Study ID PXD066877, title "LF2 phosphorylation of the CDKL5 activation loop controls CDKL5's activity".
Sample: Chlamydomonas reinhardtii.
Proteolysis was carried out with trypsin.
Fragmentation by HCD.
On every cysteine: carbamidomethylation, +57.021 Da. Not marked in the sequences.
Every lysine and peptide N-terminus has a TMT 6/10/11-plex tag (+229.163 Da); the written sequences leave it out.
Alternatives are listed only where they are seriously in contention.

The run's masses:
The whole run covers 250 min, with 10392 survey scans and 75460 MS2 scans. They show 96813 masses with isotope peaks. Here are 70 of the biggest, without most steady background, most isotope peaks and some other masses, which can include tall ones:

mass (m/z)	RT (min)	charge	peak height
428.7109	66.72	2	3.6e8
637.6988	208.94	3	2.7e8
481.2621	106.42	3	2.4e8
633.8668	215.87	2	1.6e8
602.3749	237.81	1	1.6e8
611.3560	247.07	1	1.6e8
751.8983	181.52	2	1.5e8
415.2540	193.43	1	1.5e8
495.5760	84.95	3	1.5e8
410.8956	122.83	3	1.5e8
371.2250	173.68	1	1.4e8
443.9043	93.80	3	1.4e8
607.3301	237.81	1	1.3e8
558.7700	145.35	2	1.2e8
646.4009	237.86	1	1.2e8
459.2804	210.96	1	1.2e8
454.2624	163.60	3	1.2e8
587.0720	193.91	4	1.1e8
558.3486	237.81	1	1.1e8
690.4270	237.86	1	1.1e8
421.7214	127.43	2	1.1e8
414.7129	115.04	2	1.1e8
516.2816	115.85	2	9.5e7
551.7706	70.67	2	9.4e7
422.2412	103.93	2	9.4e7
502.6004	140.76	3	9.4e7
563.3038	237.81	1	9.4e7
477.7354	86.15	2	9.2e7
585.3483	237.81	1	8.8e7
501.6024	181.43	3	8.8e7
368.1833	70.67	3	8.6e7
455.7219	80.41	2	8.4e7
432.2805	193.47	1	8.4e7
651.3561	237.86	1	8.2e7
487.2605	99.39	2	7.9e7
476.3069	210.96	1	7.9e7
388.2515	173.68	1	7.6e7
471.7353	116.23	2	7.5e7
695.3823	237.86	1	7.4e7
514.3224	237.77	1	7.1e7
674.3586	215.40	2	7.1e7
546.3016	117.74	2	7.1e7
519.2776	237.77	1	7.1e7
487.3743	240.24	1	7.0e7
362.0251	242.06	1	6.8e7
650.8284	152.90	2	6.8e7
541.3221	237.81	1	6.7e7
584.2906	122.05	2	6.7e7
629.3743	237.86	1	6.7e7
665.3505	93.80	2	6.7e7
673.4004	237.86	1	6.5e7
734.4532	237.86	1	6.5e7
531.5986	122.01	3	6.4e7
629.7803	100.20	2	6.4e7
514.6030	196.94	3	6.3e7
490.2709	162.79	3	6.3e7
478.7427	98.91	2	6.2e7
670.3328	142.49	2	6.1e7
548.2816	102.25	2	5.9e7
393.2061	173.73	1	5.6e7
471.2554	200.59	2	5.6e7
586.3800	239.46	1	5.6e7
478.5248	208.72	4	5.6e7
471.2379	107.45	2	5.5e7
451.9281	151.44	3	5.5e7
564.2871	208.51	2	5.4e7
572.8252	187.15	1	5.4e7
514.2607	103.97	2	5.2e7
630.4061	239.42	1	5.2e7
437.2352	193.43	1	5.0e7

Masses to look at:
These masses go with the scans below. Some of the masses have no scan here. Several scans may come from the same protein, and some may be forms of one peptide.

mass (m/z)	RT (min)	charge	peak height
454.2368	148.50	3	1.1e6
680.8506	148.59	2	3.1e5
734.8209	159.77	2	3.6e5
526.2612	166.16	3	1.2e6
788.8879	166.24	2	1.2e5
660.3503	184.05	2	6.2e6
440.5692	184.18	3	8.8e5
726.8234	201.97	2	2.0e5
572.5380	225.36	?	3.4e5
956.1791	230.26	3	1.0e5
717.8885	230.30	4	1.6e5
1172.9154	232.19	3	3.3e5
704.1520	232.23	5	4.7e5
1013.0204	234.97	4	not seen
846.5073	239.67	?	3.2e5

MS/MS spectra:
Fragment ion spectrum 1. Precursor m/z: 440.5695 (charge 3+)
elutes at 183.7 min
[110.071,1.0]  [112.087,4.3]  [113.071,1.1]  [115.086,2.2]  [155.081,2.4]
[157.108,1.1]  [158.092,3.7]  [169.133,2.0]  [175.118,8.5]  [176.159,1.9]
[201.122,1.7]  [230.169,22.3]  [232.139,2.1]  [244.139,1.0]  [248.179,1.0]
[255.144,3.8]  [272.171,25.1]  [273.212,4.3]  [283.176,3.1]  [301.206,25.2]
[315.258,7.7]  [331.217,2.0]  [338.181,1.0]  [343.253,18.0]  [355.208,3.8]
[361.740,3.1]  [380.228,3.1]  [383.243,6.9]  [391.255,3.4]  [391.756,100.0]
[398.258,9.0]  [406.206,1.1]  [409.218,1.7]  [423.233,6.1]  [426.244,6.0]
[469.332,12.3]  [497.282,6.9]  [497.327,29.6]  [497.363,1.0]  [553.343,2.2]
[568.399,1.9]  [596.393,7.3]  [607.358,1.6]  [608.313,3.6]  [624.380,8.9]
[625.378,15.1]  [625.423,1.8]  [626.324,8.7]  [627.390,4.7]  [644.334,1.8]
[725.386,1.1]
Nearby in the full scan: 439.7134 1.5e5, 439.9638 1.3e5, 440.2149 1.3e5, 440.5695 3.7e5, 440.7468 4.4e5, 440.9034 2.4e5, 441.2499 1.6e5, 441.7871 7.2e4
First choice: APVVEAAT[Phospho]PR - 99%
Annotation: 175.118 (y_1), 272.171 (y_2), 301.206 (b_1), 398.258 (b_2), 497.327 (b_3), 596.393 (b_4), 157.108 (y_1-H2O), 158.092 (y_1-NH3), 255.144 (y_2-NH3), 355.208 (y_3-H3PO4), 426.244 (y_4-H3PO4), 497.282 (y_5-H3PO4), 626.324 (y_6-H3PO4), 725.386 (y_7-H3PO4), 273.212 (a_1), 469.332 (a_3), 568.399 (a_4), 112.087 (R-NH3 immonium), 230.169 (cleaved tag)

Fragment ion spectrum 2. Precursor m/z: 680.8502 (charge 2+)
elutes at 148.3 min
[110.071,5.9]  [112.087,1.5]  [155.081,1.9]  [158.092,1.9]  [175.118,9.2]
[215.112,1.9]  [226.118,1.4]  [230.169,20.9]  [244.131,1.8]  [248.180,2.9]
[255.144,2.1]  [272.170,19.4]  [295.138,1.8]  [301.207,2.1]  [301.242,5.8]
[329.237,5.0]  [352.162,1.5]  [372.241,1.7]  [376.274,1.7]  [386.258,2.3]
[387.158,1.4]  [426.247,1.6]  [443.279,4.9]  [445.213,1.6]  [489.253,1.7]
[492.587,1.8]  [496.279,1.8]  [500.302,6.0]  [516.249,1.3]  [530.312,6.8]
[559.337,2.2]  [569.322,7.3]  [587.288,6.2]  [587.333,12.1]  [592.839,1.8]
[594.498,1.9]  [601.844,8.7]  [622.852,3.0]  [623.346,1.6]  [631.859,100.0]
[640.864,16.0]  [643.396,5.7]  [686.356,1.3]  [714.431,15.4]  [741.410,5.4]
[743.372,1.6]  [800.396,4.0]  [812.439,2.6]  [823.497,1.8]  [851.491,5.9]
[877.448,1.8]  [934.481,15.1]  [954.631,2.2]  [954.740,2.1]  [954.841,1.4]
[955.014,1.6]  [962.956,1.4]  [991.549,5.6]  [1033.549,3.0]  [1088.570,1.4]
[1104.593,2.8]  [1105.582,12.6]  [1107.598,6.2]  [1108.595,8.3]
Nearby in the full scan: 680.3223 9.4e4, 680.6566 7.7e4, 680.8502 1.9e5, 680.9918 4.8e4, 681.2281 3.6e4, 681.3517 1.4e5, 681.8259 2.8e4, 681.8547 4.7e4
First choice: VGGSIAHAS[Phospho]PR - 99%
Annotation: 175.118 (y_1), 272.170 (y_2), 329.237 (b_1), 386.258 (b_2), 443.279 (b_3), 530.312 (b_4), 643.396 (b_5), 714.431 (b_6), 851.491 (b_7), 426.247 (b_7^2), 158.092 (y_1-NH3), 255.144 (y_2-NH3), 934.481 (y_10-H3PO4), 991.549 (b_9-H3PO4), 496.279 (b_9-H3PO4^2), 301.242 (a_1), 823.497 (a_7), 631.859 (prec-H3PO4^2), 110.071 (H immonium), 112.087 (R-NH3 immonium), 230.169 (cleaved tag)

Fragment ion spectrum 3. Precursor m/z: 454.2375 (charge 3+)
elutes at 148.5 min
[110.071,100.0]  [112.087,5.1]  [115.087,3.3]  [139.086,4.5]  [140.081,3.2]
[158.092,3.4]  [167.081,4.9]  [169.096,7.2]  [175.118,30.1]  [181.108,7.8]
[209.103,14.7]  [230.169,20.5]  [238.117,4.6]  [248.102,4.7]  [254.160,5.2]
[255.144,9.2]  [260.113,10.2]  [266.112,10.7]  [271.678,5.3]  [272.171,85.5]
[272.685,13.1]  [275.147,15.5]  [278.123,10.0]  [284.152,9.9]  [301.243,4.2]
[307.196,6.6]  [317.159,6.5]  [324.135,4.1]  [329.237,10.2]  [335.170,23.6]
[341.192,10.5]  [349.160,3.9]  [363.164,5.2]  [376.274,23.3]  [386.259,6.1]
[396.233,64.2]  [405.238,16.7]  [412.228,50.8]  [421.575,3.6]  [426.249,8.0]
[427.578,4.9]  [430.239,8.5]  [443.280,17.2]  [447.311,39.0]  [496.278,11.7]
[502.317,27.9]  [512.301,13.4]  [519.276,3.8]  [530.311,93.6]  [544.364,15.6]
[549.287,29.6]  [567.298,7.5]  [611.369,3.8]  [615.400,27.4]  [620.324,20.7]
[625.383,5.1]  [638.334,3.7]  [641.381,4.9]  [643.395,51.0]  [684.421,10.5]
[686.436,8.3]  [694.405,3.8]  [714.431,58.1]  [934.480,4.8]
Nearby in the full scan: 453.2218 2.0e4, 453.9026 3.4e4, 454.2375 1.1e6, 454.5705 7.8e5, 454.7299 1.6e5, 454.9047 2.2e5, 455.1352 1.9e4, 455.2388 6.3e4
Same neutral mass as scan 2, in a different charge state and at about the same time. The peaks in common include scan 2's b_2, b_3, b_4, b_5, b_6, b_7^2, y_1 and y_2.
First choice: VGGSIAHAS[Phospho]PR - 99%
Annotation: 175.118 (y_1), 272.171 (y_2), 324.135 (y_5^2), 329.237 (b_1), 386.259 (b_2), 443.280 (b_3), 530.311 (b_4), 643.395 (b_5), 714.431 (b_6), 426.249 (b_7^2), 158.092 (y_1-NH3), 254.160 (y_2-H2O), 255.144 (y_2-NH3), 341.192 (y_3-H3PO4), 412.228 (y_4-H3PO4), 549.287 (y_5-H3PO4), 275.147 (y_5-H3PO4^2), 620.324 (y_6-H3PO4), 934.480 (y_10-H3PO4), 512.301 (b_4-H2O), 625.383 (b_5-H2O), 496.278 (b_9-H3PO4^2), 301.243 (a_1), 502.317 (a_4), 615.400 (a_5), 686.436 (a_6), 421.575 (prec-H3PO4^3), 181.108 (int AH-CO), 209.103 (int AH), 110.071 (H immonium), 112.087 (R-NH3 immonium), 230.169 (cleaved tag)

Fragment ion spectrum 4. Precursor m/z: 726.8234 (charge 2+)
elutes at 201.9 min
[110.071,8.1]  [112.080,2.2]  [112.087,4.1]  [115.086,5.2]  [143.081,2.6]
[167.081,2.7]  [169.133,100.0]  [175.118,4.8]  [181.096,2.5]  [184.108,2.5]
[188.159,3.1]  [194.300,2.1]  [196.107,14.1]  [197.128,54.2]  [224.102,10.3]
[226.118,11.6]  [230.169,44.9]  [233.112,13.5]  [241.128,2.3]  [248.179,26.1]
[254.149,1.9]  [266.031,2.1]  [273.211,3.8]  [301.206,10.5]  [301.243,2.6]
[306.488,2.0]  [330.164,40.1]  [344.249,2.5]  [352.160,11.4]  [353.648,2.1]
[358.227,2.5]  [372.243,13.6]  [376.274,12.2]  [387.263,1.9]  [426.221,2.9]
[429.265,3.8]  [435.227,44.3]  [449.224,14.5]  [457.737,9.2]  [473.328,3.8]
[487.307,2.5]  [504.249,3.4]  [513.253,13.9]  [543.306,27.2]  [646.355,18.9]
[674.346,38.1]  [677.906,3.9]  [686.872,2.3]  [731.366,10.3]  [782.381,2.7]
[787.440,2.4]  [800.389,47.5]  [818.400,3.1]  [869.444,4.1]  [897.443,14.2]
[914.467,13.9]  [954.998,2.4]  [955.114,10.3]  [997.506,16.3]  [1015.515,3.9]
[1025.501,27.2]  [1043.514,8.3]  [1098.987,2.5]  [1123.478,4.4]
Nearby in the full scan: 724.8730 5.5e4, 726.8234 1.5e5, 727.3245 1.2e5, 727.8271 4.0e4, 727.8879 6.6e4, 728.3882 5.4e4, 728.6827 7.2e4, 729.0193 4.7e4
First choice: AAGGGMGS[Phospho]PQPVD - 99%
Annotation: 233.112 (y_2), 330.164 (y_3), 301.206 (b_1), 372.243 (b_2), 429.265 (b_3), 543.306 (b_5), 674.346 (b_6), 731.366 (b_7), 1123.478 (b_10), 800.389 (b_8-H3PO4), 897.443 (b_9-H3PO4), 1025.501 (b_10-H3PO4), 273.211 (a_1), 344.249 (a_2), 646.355 (a_6), 230.169 (cleaved tag)

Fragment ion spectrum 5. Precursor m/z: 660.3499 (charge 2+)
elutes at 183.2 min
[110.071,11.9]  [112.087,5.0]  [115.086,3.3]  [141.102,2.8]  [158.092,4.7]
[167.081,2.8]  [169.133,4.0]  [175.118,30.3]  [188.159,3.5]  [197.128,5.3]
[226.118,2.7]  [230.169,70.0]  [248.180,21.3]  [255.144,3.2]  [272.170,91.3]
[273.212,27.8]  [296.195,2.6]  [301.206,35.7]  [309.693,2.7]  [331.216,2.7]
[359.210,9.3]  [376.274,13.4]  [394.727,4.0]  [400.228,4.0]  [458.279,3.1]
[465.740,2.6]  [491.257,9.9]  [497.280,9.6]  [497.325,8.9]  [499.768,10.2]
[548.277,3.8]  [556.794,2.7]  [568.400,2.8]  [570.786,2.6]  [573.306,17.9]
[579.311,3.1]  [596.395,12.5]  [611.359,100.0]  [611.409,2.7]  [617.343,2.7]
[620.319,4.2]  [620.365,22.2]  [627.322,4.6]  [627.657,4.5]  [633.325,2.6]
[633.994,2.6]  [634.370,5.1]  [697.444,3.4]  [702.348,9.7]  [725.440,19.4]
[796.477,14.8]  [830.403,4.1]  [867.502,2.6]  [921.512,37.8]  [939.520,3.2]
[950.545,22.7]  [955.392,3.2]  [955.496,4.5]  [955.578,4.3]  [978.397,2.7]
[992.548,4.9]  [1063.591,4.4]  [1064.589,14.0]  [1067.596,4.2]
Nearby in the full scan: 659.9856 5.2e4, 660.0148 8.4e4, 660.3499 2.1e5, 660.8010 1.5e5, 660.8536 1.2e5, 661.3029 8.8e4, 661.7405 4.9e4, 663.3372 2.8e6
The same neutral mass as scan 1, in a different charge state and at about the same time. Shared peaks include that scan's b_1, b_3, b_4, y_1 and y_2.
First choice: APVVEAAT[Phospho]PR - 99%
Annotation: 175.118 (y_1), 272.170 (y_2), 301.206 (b_1), 497.325 (b_3), 596.395 (b_4), 725.440 (b_5), 796.477 (b_6), 867.502 (b_7), 158.092 (y_1-NH3), 255.144 (y_2-NH3), 497.280 (y_5-H3PO4), 921.512 (y_9-H3PO4), 950.545 (b_8-H3PO4), 273.212 (a_1), 568.400 (a_4), 697.444 (a_5), 611.359 (prec-H3PO4^2), 169.133 (int PV-CO), 197.128 (int PV), 296.195 (int PVV), 112.087 (R-NH3 immonium), 230.169 (cleaved tag)

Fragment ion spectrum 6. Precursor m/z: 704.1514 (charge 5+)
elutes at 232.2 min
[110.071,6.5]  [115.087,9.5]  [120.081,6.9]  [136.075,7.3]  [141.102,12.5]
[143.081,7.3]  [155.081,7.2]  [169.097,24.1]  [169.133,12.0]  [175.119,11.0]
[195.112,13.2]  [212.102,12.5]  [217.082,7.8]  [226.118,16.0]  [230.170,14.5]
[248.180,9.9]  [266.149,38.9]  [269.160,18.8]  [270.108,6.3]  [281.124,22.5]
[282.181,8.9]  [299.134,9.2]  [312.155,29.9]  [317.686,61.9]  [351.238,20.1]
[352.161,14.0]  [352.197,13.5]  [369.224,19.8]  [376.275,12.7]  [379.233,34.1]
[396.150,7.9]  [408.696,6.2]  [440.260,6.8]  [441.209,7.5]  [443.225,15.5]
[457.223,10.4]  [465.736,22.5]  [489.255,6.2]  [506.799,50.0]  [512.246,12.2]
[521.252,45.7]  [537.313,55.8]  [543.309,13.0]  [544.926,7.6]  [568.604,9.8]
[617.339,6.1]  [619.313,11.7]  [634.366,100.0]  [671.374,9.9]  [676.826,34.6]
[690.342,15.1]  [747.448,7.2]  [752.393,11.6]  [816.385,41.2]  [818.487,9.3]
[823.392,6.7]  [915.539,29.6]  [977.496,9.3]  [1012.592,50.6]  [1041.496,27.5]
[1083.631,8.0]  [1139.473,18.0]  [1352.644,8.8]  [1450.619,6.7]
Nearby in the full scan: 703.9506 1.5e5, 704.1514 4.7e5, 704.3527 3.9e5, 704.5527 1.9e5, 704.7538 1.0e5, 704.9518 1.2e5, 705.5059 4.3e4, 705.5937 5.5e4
First choice: AAGGGM[Oxidation]GS[Phospho]PQPVDPGGSAAAAASELAPPALPPAPPR isolated at M+1 - 90%
Annotation: 175.119 (y_1), 369.224 (y_3), 440.260 (y_4), 537.313 (y_5), 269.160 (y_5^2), 634.366 (y_6), 317.686 (y_6^2), 747.448 (y_7), 818.487 (y_8), 915.539 (y_9), 1012.592 (y_10), 506.799 (y_10^2), 1083.631 (y_11), 543.309 (b_5), 690.342 (b_6), 1139.473 (b_10), 1450.619 (b_13), 352.197 (y_3-NH3), 617.339 (y_6-NH3), 816.385 (b_8-H3PO4), 1041.496 (b_10-H3PO4), 1352.644 (b_13-H3PO4), 115.087 (int AA-CO), 141.102 (int AP-CO), 143.081 (int AA), 155.081 (int PG), 169.097 (int AP), 195.112 (int PP), 212.102 (int PGG), 217.082 (int SE), 226.118 (int PQ), 266.149 (int APP), 270.108 (int DPG), 282.181 (int LAP), 299.134 (int PGGS), 312.155 (int PVD), 379.233 (int LAPP), 441.209 (int PGGSAA), 230.170 (cleaved tag)

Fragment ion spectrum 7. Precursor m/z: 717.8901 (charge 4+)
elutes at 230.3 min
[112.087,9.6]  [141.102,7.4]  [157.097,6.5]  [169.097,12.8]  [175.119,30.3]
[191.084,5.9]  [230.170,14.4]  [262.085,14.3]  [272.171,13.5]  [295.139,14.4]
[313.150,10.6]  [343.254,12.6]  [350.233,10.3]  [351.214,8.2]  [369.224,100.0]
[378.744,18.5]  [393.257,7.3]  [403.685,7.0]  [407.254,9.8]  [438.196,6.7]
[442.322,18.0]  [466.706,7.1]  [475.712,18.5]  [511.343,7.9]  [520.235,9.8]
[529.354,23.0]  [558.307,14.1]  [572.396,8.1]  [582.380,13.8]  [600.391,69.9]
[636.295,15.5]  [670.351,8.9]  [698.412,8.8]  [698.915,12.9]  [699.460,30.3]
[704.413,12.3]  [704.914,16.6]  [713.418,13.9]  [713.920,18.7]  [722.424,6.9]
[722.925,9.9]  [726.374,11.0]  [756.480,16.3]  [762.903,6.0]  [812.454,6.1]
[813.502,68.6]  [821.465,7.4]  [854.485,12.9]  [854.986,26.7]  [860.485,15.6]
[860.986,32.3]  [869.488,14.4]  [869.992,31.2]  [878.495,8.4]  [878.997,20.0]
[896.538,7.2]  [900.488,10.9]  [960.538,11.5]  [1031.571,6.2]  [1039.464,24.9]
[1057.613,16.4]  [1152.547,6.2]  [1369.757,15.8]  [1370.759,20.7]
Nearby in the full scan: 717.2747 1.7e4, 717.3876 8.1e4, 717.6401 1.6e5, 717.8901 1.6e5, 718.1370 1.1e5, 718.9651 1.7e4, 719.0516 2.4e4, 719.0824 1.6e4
First choice: LVSAVGGM[Oxidation]APSQPALALRPAPST[Phospho]PPR isolated at M+2 - 60%; or LVSAVGGM[Oxidation]APS[Phospho]QPALALRPAPSTPPR isolated at M+2 - 20%; or LVSAVGGM[Oxidation]APSQPALALRPAPS[Phospho]TPPR isolated at M+2 - 20%
Annotation (first sequence): 175.119 (y_1), 272.171 (y_2), 369.224 (y_3), 343.254 (b_1), 442.322 (b_2), 529.354 (b_3), 600.391 (b_4), 699.460 (b_5), 756.480 (b_6), 813.502 (b_7), 960.538 (b_8), 1031.571 (b_9), 351.214 (y_3-H2O), 713.418 (y_14-H3PO4^2), 869.488 (y_17-H3PO4^2), 511.343 (b_3-H2O), 582.380 (b_4-H2O), 896.538 (b_8-CH4SO), 572.396 (a_4), 141.102 (int AP-CO), 157.097 (int VG), 169.097 (int AP), 262.085 (int GGM[Oxidation]), 295.139 (int PSQ-H2O), 313.150 (int PSQ), 112.087 (R-NH3 immonium), 230.170 (cleaved tag), 713.920 (y_14-H3PO4^2 13C), 869.992 (y_17-H3PO4^2 13C)

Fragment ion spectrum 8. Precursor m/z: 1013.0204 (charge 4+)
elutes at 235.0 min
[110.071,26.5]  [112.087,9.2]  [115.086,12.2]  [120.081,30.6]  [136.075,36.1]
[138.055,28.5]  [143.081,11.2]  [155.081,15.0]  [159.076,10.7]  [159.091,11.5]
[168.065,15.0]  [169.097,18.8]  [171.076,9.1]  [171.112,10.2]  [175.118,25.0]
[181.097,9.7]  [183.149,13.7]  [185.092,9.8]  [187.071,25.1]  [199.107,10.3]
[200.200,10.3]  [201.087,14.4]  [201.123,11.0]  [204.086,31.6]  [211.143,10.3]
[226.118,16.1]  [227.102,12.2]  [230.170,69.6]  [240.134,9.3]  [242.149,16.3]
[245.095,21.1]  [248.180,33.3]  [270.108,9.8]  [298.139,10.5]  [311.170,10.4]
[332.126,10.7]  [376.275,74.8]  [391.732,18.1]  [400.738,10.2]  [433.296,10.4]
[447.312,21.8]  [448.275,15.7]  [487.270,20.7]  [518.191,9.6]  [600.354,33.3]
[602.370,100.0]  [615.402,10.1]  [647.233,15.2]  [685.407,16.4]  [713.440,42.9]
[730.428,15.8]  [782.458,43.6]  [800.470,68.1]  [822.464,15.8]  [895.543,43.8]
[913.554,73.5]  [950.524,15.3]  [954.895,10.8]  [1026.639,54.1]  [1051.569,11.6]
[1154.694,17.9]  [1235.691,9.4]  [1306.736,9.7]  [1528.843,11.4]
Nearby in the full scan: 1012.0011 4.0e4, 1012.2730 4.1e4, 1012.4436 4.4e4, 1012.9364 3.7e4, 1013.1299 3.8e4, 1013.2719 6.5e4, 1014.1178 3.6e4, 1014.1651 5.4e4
First choice: EQLLSLLQSTGEPM[Oxidation]SGEELTAALAALTGAHT[Phospho]PEK isolated at M+1 - 90%
Annotation: 376.275 (y_1), 602.370 (y_3), 487.270 (b_2), 600.354 (b_3), 713.440 (b_4), 800.470 (b_5), 913.554 (b_6), 1026.639 (b_7), 1154.694 (b_8), 1528.843 (b_12), 685.407 (y_4-H3PO4), 822.464 (y_5-H3PO4), 950.524 (y_7-H3PO4), 1051.569 (y_8-H3PO4), 1235.691 (y_10-H3PO4), 1306.736 (y_11-H3PO4), 782.458 (b_5-H2O), 895.543 (b_6-H2O), 115.086 (int AA-CO), 143.081 (int AA), 159.076 (int TG), 187.071 (int GE), 199.107 (int EP-CO), 201.123 (int LS), 227.102 (int EP), 242.149 (int QL), 245.095 (int PM[Oxidation]), 332.126 (int PM[Oxidation]S), 518.191 (int PM[Oxidation]SGE), 647.233 (int PM[Oxidation]SGEE), 110.071 (H immonium), 230.170 (cleaved tag)

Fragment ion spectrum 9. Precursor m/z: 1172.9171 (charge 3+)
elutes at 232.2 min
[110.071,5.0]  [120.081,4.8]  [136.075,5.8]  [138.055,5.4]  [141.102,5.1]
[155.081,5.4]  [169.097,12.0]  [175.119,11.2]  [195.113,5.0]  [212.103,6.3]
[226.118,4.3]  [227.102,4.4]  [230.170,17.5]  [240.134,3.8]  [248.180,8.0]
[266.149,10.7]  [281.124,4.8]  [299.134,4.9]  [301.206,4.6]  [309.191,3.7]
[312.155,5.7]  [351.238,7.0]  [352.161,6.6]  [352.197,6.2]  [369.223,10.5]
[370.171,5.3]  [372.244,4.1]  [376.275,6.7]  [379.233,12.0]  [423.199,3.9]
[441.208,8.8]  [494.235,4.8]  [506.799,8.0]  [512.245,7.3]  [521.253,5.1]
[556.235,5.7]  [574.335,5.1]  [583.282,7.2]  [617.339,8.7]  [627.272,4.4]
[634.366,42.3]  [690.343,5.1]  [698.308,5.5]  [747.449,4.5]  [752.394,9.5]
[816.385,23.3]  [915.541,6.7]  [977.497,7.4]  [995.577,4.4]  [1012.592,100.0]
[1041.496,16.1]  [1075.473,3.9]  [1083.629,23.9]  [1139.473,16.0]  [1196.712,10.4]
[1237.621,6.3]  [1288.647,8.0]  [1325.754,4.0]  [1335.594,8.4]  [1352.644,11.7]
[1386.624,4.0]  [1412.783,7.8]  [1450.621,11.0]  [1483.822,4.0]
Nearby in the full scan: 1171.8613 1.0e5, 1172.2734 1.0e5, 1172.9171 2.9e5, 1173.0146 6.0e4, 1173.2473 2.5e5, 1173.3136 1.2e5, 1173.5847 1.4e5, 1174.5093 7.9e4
First choice: AAGGGM[Oxidation]GS[Phospho]PQPVDPGGSAAAAASELAPPALPPAPPR isolated at M+1 - 99%
Annotation: 175.119 (y_1), 369.223 (y_3), 634.366 (y_6), 747.449 (y_7), 915.541 (y_9), 1012.592 (y_10), 506.799 (y_10^2), 1083.629 (y_11), 1196.712 (y_12), 1325.754 (y_13), 1412.783 (y_14), 1483.822 (y_15), 301.206 (b_1), 372.244 (b_2), 690.343 (b_6), 1139.473 (b_10), 1335.594 (b_12), 1450.621 (b_13), 352.197 (y_3-NH3), 617.339 (y_6-NH3), 816.385 (b_8-H3PO4), 1041.496 (b_10-H3PO4), 1075.473 (b_10-CH4SO), 1237.621 (b_12-H3PO4), 1352.644 (b_13-H3PO4), 1386.624 (b_13-CH4SO), 141.102 (int AP-CO), 155.081 (int PG), 169.097 (int AP), 195.113 (int PP), 212.103 (int PGG), 226.118 (int PQ), 266.149 (int APP), 299.134 (int PGGS), 312.155 (int PVD), 370.171 (int PGGSA), 379.233 (int LAPP), 441.208 (int PGGSAA), 230.170 (cleaved tag)

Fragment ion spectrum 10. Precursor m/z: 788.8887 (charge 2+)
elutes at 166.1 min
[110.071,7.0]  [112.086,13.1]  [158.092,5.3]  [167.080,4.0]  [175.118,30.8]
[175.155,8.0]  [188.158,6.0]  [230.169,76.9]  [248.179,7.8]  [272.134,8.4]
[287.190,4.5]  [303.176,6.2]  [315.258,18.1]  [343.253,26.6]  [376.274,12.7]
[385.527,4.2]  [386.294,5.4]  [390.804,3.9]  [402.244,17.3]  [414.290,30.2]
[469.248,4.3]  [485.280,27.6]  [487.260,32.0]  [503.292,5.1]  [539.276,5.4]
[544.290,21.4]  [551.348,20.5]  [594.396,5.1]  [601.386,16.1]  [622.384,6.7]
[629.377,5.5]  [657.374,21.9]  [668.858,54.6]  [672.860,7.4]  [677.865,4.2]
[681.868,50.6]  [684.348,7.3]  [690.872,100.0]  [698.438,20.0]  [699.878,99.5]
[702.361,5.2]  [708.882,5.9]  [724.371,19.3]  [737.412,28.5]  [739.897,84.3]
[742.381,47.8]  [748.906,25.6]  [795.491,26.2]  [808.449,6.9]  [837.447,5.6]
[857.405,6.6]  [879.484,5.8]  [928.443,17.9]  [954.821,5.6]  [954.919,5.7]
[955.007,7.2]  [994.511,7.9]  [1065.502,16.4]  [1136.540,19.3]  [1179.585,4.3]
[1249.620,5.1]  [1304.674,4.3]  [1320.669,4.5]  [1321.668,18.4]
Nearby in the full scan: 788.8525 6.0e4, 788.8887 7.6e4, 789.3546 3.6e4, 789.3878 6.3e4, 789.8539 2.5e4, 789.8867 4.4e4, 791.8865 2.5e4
First choice: LAHADAADT[Phospho]LNR - 99%
Annotation: 175.118 (y_1), 402.244 (y_3), 343.253 (b_1), 414.290 (b_2), 551.348 (b_3), 622.384 (b_4), 737.412 (b_5), 808.449 (b_6), 879.484 (b_7), 994.511 (b_8), 158.092 (y_1-NH3), 272.134 (y_2-NH3), 485.280 (y_4-H3PO4), 742.381 (y_7-H3PO4), 857.405 (y_8-H3PO4), 928.443 (y_9-H3PO4), 1065.502 (y_10-H3PO4), 1136.540 (y_11-H3PO4), 539.276 (b_9-H3PO4^2), 1304.674 (b_11-H3PO4), 315.258 (a_1), 386.294 (a_2), 739.897 (prec-H3PO4^2), 110.071 (H immonium), 112.086 (R-NH3 immonium), 230.169 (cleaved tag)

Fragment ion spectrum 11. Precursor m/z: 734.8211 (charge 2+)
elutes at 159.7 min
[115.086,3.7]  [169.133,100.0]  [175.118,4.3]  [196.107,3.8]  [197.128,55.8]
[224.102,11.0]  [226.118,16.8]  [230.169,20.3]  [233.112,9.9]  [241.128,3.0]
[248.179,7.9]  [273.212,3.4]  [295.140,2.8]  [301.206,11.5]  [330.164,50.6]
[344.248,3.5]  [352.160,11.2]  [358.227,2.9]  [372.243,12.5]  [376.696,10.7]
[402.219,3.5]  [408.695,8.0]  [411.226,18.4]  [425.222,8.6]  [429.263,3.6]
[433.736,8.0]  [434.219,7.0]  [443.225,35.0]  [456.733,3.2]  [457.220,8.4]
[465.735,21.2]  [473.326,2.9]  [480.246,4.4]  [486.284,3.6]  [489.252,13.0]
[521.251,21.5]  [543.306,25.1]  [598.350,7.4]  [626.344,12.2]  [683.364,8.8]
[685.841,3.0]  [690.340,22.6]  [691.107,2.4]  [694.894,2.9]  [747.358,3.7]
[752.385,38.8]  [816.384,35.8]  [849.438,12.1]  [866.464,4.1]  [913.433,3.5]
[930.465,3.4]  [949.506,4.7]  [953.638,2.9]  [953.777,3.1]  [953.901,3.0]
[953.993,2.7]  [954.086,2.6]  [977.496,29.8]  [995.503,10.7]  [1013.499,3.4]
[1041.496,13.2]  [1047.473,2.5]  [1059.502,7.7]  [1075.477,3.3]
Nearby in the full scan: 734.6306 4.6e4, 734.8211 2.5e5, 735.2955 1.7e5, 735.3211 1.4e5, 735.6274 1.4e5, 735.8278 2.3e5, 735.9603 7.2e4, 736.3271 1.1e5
Compared with scan 4, the neutral mass is about 16.00 Da heavier. The peaks in common include scan 4's b_1, b_2, b_3, b_5, y_2 and y_3. Moved by the same mass: that scan's b_6 to 690.340, b_7 to 747.358.
First choice: AAGGGM[Oxidation]GS[Phospho]PQPVD - 99%
Annotation: 233.112 (y_2), 330.164 (y_3), 301.206 (b_1), 372.243 (b_2), 429.263 (b_3), 486.284 (b_4), 543.306 (b_5), 690.340 (b_6), 747.358 (b_7), 626.344 (b_6-CH4SO), 683.364 (b_7-CH4SO), 816.384 (b_8-H3PO4), 913.433 (b_9-H3PO4), 1041.496 (b_10-H3PO4), 1075.477 (b_10-CH4SO), 273.212 (a_1), 344.248 (a_2), 230.169 (cleaved tag)

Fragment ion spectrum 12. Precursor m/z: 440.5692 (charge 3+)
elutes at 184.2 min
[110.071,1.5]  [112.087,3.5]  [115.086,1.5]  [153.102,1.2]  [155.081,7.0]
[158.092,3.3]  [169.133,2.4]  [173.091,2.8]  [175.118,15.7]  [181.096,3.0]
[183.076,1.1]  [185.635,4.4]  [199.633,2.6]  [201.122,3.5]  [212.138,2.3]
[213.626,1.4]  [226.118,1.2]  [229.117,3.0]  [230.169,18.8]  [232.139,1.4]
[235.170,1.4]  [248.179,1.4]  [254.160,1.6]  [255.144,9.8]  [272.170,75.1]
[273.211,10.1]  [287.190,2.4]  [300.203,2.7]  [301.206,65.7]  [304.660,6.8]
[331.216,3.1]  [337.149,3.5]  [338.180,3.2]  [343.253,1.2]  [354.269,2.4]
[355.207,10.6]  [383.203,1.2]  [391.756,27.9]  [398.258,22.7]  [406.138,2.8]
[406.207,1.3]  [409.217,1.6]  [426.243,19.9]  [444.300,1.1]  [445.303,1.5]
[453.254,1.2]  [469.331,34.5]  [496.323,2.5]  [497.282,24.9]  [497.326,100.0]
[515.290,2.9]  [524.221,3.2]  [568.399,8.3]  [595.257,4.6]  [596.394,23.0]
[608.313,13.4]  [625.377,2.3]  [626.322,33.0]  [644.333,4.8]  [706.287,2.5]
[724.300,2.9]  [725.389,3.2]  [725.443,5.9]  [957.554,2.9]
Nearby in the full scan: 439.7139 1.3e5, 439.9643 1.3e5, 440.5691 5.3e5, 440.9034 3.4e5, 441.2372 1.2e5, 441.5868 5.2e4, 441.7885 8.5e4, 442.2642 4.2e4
Same neutral mass as scan 5, at another charge. The peaks in common include scan 5's b_1, b_3, b_4, y_1 and y_2.
First choice: APVVEAAT[Phospho]PR - 99%
Annotation: 175.118 (y_1), 272.170 (y_2), 524.221 (y_4), 595.257 (y_5), 724.300 (y_6), 301.206 (b_1), 398.258 (b_2), 497.326 (b_3), 596.394 (b_4), 158.092 (y_1-NH3), 254.160 (y_2-H2O), 255.144 (y_2-NH3), 355.207 (y_3-H3PO4), 426.243 (y_4-H3PO4), 213.626 (y_4-H3PO4^2), 497.282 (y_5-H3PO4), 626.322 (y_6-H3PO4), 706.287 (y_6-H2O), 725.389 (y_7-H3PO4), 273.211 (a_1), 469.331 (a_3), 568.399 (a_4), 201.122 (int VE-CO), 229.117 (int VE), 112.087 (R-NH3 immonium), 230.169 (cleaved tag)

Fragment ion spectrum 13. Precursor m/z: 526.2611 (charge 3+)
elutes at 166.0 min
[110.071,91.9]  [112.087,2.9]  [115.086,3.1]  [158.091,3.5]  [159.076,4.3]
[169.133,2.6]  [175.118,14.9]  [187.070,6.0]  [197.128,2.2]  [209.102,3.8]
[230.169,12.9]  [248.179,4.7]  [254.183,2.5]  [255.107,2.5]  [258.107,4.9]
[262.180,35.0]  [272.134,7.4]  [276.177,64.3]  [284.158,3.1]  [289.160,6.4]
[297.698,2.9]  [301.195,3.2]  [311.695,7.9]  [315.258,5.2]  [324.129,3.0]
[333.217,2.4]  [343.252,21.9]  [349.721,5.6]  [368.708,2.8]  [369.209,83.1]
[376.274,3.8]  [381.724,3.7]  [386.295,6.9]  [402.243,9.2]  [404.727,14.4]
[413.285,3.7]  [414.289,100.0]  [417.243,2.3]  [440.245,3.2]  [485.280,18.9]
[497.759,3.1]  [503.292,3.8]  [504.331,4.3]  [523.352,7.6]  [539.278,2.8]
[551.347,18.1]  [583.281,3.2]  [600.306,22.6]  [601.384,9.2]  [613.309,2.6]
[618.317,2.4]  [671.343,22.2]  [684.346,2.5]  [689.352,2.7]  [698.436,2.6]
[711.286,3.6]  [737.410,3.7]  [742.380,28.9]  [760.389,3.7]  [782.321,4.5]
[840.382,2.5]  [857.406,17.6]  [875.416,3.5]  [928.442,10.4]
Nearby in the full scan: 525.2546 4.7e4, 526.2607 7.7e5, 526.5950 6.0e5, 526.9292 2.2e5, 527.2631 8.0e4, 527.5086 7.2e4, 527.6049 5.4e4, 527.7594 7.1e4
Same neutral mass as scan 10, in a different charge state and at about the same time. The peaks in common include scan 10's b_1, b_2, b_3, b_5, y_1 and y_3.
First choice: LAHADAADT[Phospho]LNR - 99%
Annotation: 175.118 (y_1), 289.160 (y_2), 402.243 (y_3), 343.252 (b_1), 414.289 (b_2), 551.347 (b_3), 276.177 (b_3^2), 311.695 (b_4^2), 737.410 (b_5), 369.209 (b_5^2), 404.727 (b_6^2), 440.245 (b_7^2), 497.759 (b_8^2), 158.091 (y_1-NH3), 272.134 (y_2-NH3), 485.280 (y_4-H3PO4), 600.306 (y_5-H3PO4), 671.343 (y_6-H3PO4), 742.380 (y_7-H3PO4), 857.406 (y_8-H3PO4), 928.442 (y_9-H3PO4), 539.278 (b_9-H3PO4^2), 315.258 (a_1), 386.295 (a_2), 523.352 (a_3), 159.076 (int AD-CO), 187.070 (int AD), 209.102 (int AH), 258.107 (int ADA), 324.129 (int HAD), 110.071 (H immonium), 112.087 (R-NH3 immonium), 230.169 (cleaved tag)

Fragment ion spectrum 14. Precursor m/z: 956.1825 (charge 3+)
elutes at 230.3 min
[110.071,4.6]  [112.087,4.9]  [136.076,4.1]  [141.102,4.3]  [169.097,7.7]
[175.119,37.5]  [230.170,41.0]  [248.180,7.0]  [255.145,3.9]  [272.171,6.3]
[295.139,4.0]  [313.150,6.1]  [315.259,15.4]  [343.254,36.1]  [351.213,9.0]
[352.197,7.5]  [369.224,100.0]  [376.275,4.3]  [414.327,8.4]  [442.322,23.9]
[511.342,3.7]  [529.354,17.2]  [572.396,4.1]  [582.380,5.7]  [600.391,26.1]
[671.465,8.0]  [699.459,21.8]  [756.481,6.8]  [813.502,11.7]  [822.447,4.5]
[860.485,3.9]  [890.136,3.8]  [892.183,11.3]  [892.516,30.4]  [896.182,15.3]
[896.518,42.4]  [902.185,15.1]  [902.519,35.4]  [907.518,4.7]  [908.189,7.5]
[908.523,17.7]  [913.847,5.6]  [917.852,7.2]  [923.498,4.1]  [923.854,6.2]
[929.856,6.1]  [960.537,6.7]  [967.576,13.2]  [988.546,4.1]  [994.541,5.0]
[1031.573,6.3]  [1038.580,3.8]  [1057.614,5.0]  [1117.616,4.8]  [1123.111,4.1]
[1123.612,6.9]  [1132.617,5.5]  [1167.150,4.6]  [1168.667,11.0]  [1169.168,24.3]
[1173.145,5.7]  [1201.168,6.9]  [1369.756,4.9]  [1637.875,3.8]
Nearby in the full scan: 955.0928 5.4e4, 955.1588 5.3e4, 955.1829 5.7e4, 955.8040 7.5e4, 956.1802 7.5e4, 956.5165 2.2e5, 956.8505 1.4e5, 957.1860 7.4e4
First choice: LVSAVGGM[Oxidation]APS[Phospho]QPALALRPAPSTPPR - 65%; or LVSAVGGM[Oxidation]APSQPALALRPAPST[Phospho]PPR - 25%; or LVSAVGGM[Oxidation]APSQPALALRPAPS[Phospho]TPPR - 5%
Annotation (first sequence): 175.119 (y_1), 272.171 (y_2), 369.224 (y_3), 822.447 (y_8), 343.254 (b_1), 442.322 (b_2), 529.354 (b_3), 600.391 (b_4), 699.459 (b_5), 756.481 (b_6), 813.502 (b_7), 960.537 (b_8), 1031.573 (b_9), 255.145 (y_2-NH3), 351.213 (y_3-H2O), 352.197 (y_3-NH3), 511.342 (b_3-H2O), 582.380 (b_4-H2O), 967.576 (b_9-CH4SO), 315.259 (a_1), 414.327 (a_2), 572.396 (a_4), 671.465 (a_5), 141.102 (int AP-CO), 169.097 (int AP), 112.087 (R-NH3 immonium), 230.170 (cleaved tag)

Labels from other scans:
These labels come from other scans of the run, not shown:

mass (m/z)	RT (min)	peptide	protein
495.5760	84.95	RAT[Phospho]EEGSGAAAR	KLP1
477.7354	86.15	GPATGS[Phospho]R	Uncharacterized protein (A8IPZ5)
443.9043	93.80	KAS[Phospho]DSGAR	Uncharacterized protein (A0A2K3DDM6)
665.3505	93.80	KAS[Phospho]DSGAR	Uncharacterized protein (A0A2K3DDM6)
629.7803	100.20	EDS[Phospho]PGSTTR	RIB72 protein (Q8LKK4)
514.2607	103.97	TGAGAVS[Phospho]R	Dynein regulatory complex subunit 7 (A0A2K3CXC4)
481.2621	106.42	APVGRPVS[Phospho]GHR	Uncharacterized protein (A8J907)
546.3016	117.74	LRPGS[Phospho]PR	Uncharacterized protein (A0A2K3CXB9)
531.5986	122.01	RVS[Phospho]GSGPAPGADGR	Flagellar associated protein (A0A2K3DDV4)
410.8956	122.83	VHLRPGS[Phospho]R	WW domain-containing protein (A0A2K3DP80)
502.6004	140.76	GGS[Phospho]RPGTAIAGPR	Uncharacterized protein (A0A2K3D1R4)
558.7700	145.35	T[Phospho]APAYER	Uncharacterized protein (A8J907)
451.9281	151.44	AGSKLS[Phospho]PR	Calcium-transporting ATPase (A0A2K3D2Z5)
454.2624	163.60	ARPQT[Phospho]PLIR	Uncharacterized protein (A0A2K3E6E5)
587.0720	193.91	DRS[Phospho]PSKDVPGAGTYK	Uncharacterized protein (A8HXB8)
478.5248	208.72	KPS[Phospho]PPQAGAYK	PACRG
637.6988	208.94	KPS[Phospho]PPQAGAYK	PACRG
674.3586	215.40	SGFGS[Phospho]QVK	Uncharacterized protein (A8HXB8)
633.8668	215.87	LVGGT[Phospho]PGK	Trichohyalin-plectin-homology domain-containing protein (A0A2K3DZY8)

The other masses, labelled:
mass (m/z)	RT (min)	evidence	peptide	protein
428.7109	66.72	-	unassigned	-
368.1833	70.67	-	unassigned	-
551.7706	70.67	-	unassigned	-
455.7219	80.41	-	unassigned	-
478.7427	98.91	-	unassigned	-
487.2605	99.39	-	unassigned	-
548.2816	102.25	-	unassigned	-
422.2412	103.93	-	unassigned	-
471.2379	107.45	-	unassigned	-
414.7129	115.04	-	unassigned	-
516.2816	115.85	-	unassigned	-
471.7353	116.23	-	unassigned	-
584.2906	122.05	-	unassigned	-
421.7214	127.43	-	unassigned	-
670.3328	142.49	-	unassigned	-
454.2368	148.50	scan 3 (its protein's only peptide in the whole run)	VGGSIAHAS[Phospho]PR	Uncharacterized protein (A8IES9) (rests on one peptide)
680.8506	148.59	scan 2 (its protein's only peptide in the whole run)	VGGSIAHAS[Phospho]PR	Uncharacterized protein (A8IES9) (rests on one peptide)
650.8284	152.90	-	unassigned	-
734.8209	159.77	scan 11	AAGGGM[Oxidation]GS[Phospho]PQPVD	Abnormal spindle-like microcephaly-associated protein ASH domain-containing protein (A0A2K3DLJ2)
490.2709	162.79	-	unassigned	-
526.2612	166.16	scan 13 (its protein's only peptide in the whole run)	LAHADAADT[Phospho]LNR	CFAP251 (rests on one peptide)
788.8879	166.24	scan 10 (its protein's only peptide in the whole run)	LAHADAADT[Phospho]LNR	CFAP251 (rests on one peptide)
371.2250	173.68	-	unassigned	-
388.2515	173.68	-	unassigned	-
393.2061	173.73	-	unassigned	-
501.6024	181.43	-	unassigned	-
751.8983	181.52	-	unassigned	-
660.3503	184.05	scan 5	APVVEAAT[Phospho]PR	Abnormal spindle-like microcephaly-associated protein ASH domain-containing protein (A0A2K3DLJ2)
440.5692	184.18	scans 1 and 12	APVVEAAT[Phospho]PR	Abnormal spindle-like microcephaly-associated protein ASH domain-containing protein (A0A2K3DLJ2)
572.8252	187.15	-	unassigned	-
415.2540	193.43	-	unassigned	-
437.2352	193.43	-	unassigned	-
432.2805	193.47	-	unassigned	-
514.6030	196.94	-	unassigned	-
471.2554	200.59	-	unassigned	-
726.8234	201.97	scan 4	AAGGGMGS[Phospho]PQPVD	Abnormal spindle-like microcephaly-associated protein ASH domain-containing protein (A0A2K3DLJ2)
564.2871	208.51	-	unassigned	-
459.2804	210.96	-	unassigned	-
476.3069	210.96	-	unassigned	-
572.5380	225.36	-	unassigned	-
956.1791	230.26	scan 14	LVSAVGGM[Oxidation]APS[Phospho]QPALALRPAPSTPPR (site uncertain)	Abnormal spindle-like microcephaly-associated protein ASH domain-containing protein (A0A2K3DLJ2)
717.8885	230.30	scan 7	LVSAVGGM[Oxidation]APSQPALALRPAPST[Phospho]PPR isolated at M+2 (site uncertain)	Abnormal spindle-like microcephaly-associated protein ASH domain-containing protein (A0A2K3DLJ2)
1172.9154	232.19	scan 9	AAGGGM[Oxidation]GS[Phospho]PQPVDPGGSAAAAASELAPPALPPAPPR isolated at M+1	Abnormal spindle-like microcephaly-associated protein ASH domain-containing protein (A0A2K3DLJ2)
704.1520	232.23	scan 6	AAGGGM[Oxidation]GS[Phospho]PQPVDPGGSAAAAASELAPPALPPAPPR isolated at M+1	Abnormal spindle-like microcephaly-associated protein ASH domain-containing protein (A0A2K3DLJ2)
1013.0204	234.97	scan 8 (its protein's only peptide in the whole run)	EQLLSLLQSTGEPM[Oxidation]SGEELTAALAALTGAHT[Phospho]PEK isolated at M+1	CFAP251 (rests on one peptide)
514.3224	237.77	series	probably an ethoxylated polymer, one of a series 44.026 Da apart in neutral mass	-
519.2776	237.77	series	probably an ethoxylated polymer, one of a series 44.026 Da apart in neutral mass	-
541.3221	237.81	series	probably an ethoxylated polymer, one of a series 44.026 Da apart in neutral mass	-
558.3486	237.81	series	probably an ethoxylated polymer, one of a series 44.026 Da apart in neutral mass	-
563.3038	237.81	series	probably an ethoxylated polymer, one of a series 44.026 Da apart in neutral mass	-
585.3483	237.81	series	probably an ethoxylated polymer, one of a series 44.026 Da apart in neutral mass	-
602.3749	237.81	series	probably an ethoxylated polymer, one of a series 44.026 Da apart in neutral mass	-
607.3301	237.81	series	probably an ethoxylated polymer, one of a series 44.026 Da apart in neutral mass	-
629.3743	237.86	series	probably an ethoxylated polymer, one of a series 44.026 Da apart in neutral mass	-
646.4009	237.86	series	probably an ethoxylated polymer, one of a series 44.026 Da apart in neutral mass	-
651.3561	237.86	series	probably an ethoxylated polymer, one of a series 44.026 Da apart in neutral mass	-
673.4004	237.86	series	probably an ethoxylated polymer, one of a series 44.026 Da apart in neutral mass	-
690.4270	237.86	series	probably an ethoxylated polymer, one of a series 44.026 Da apart in neutral mass	-
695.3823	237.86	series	probably an ethoxylated polymer, one of a series 44.026 Da apart in neutral mass	-
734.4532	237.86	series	probably an ethoxylated polymer, one of a series 44.026 Da apart in neutral mass	-
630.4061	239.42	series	probably an ethoxylated polymer, one of a series 44.026 Da apart in neutral mass	-
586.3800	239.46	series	probably an ethoxylated polymer, one of a series 44.026 Da apart in neutral mass	-
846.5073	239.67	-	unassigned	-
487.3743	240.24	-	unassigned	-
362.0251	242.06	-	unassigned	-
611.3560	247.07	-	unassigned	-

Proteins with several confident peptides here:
- Scans 1, 4, 5, 6, 7, 9, 11, 12 and 14: 4 peptides of Abnormal spindle-like microcephaly-associated protein ASH domain-containing protein (CHLRE_07g354551v5, A0A2K3DLJ2). These scans cover residues 1970-2005 and 2143-2178 of its 2257 residues.
- Scans 8, 10 and 13: 2 peptides of Cilia- and flagella-associated protein 251 (CFAP251, A8IRK7). These scans cover residues 329-340 and 753-786 of its 815 residues.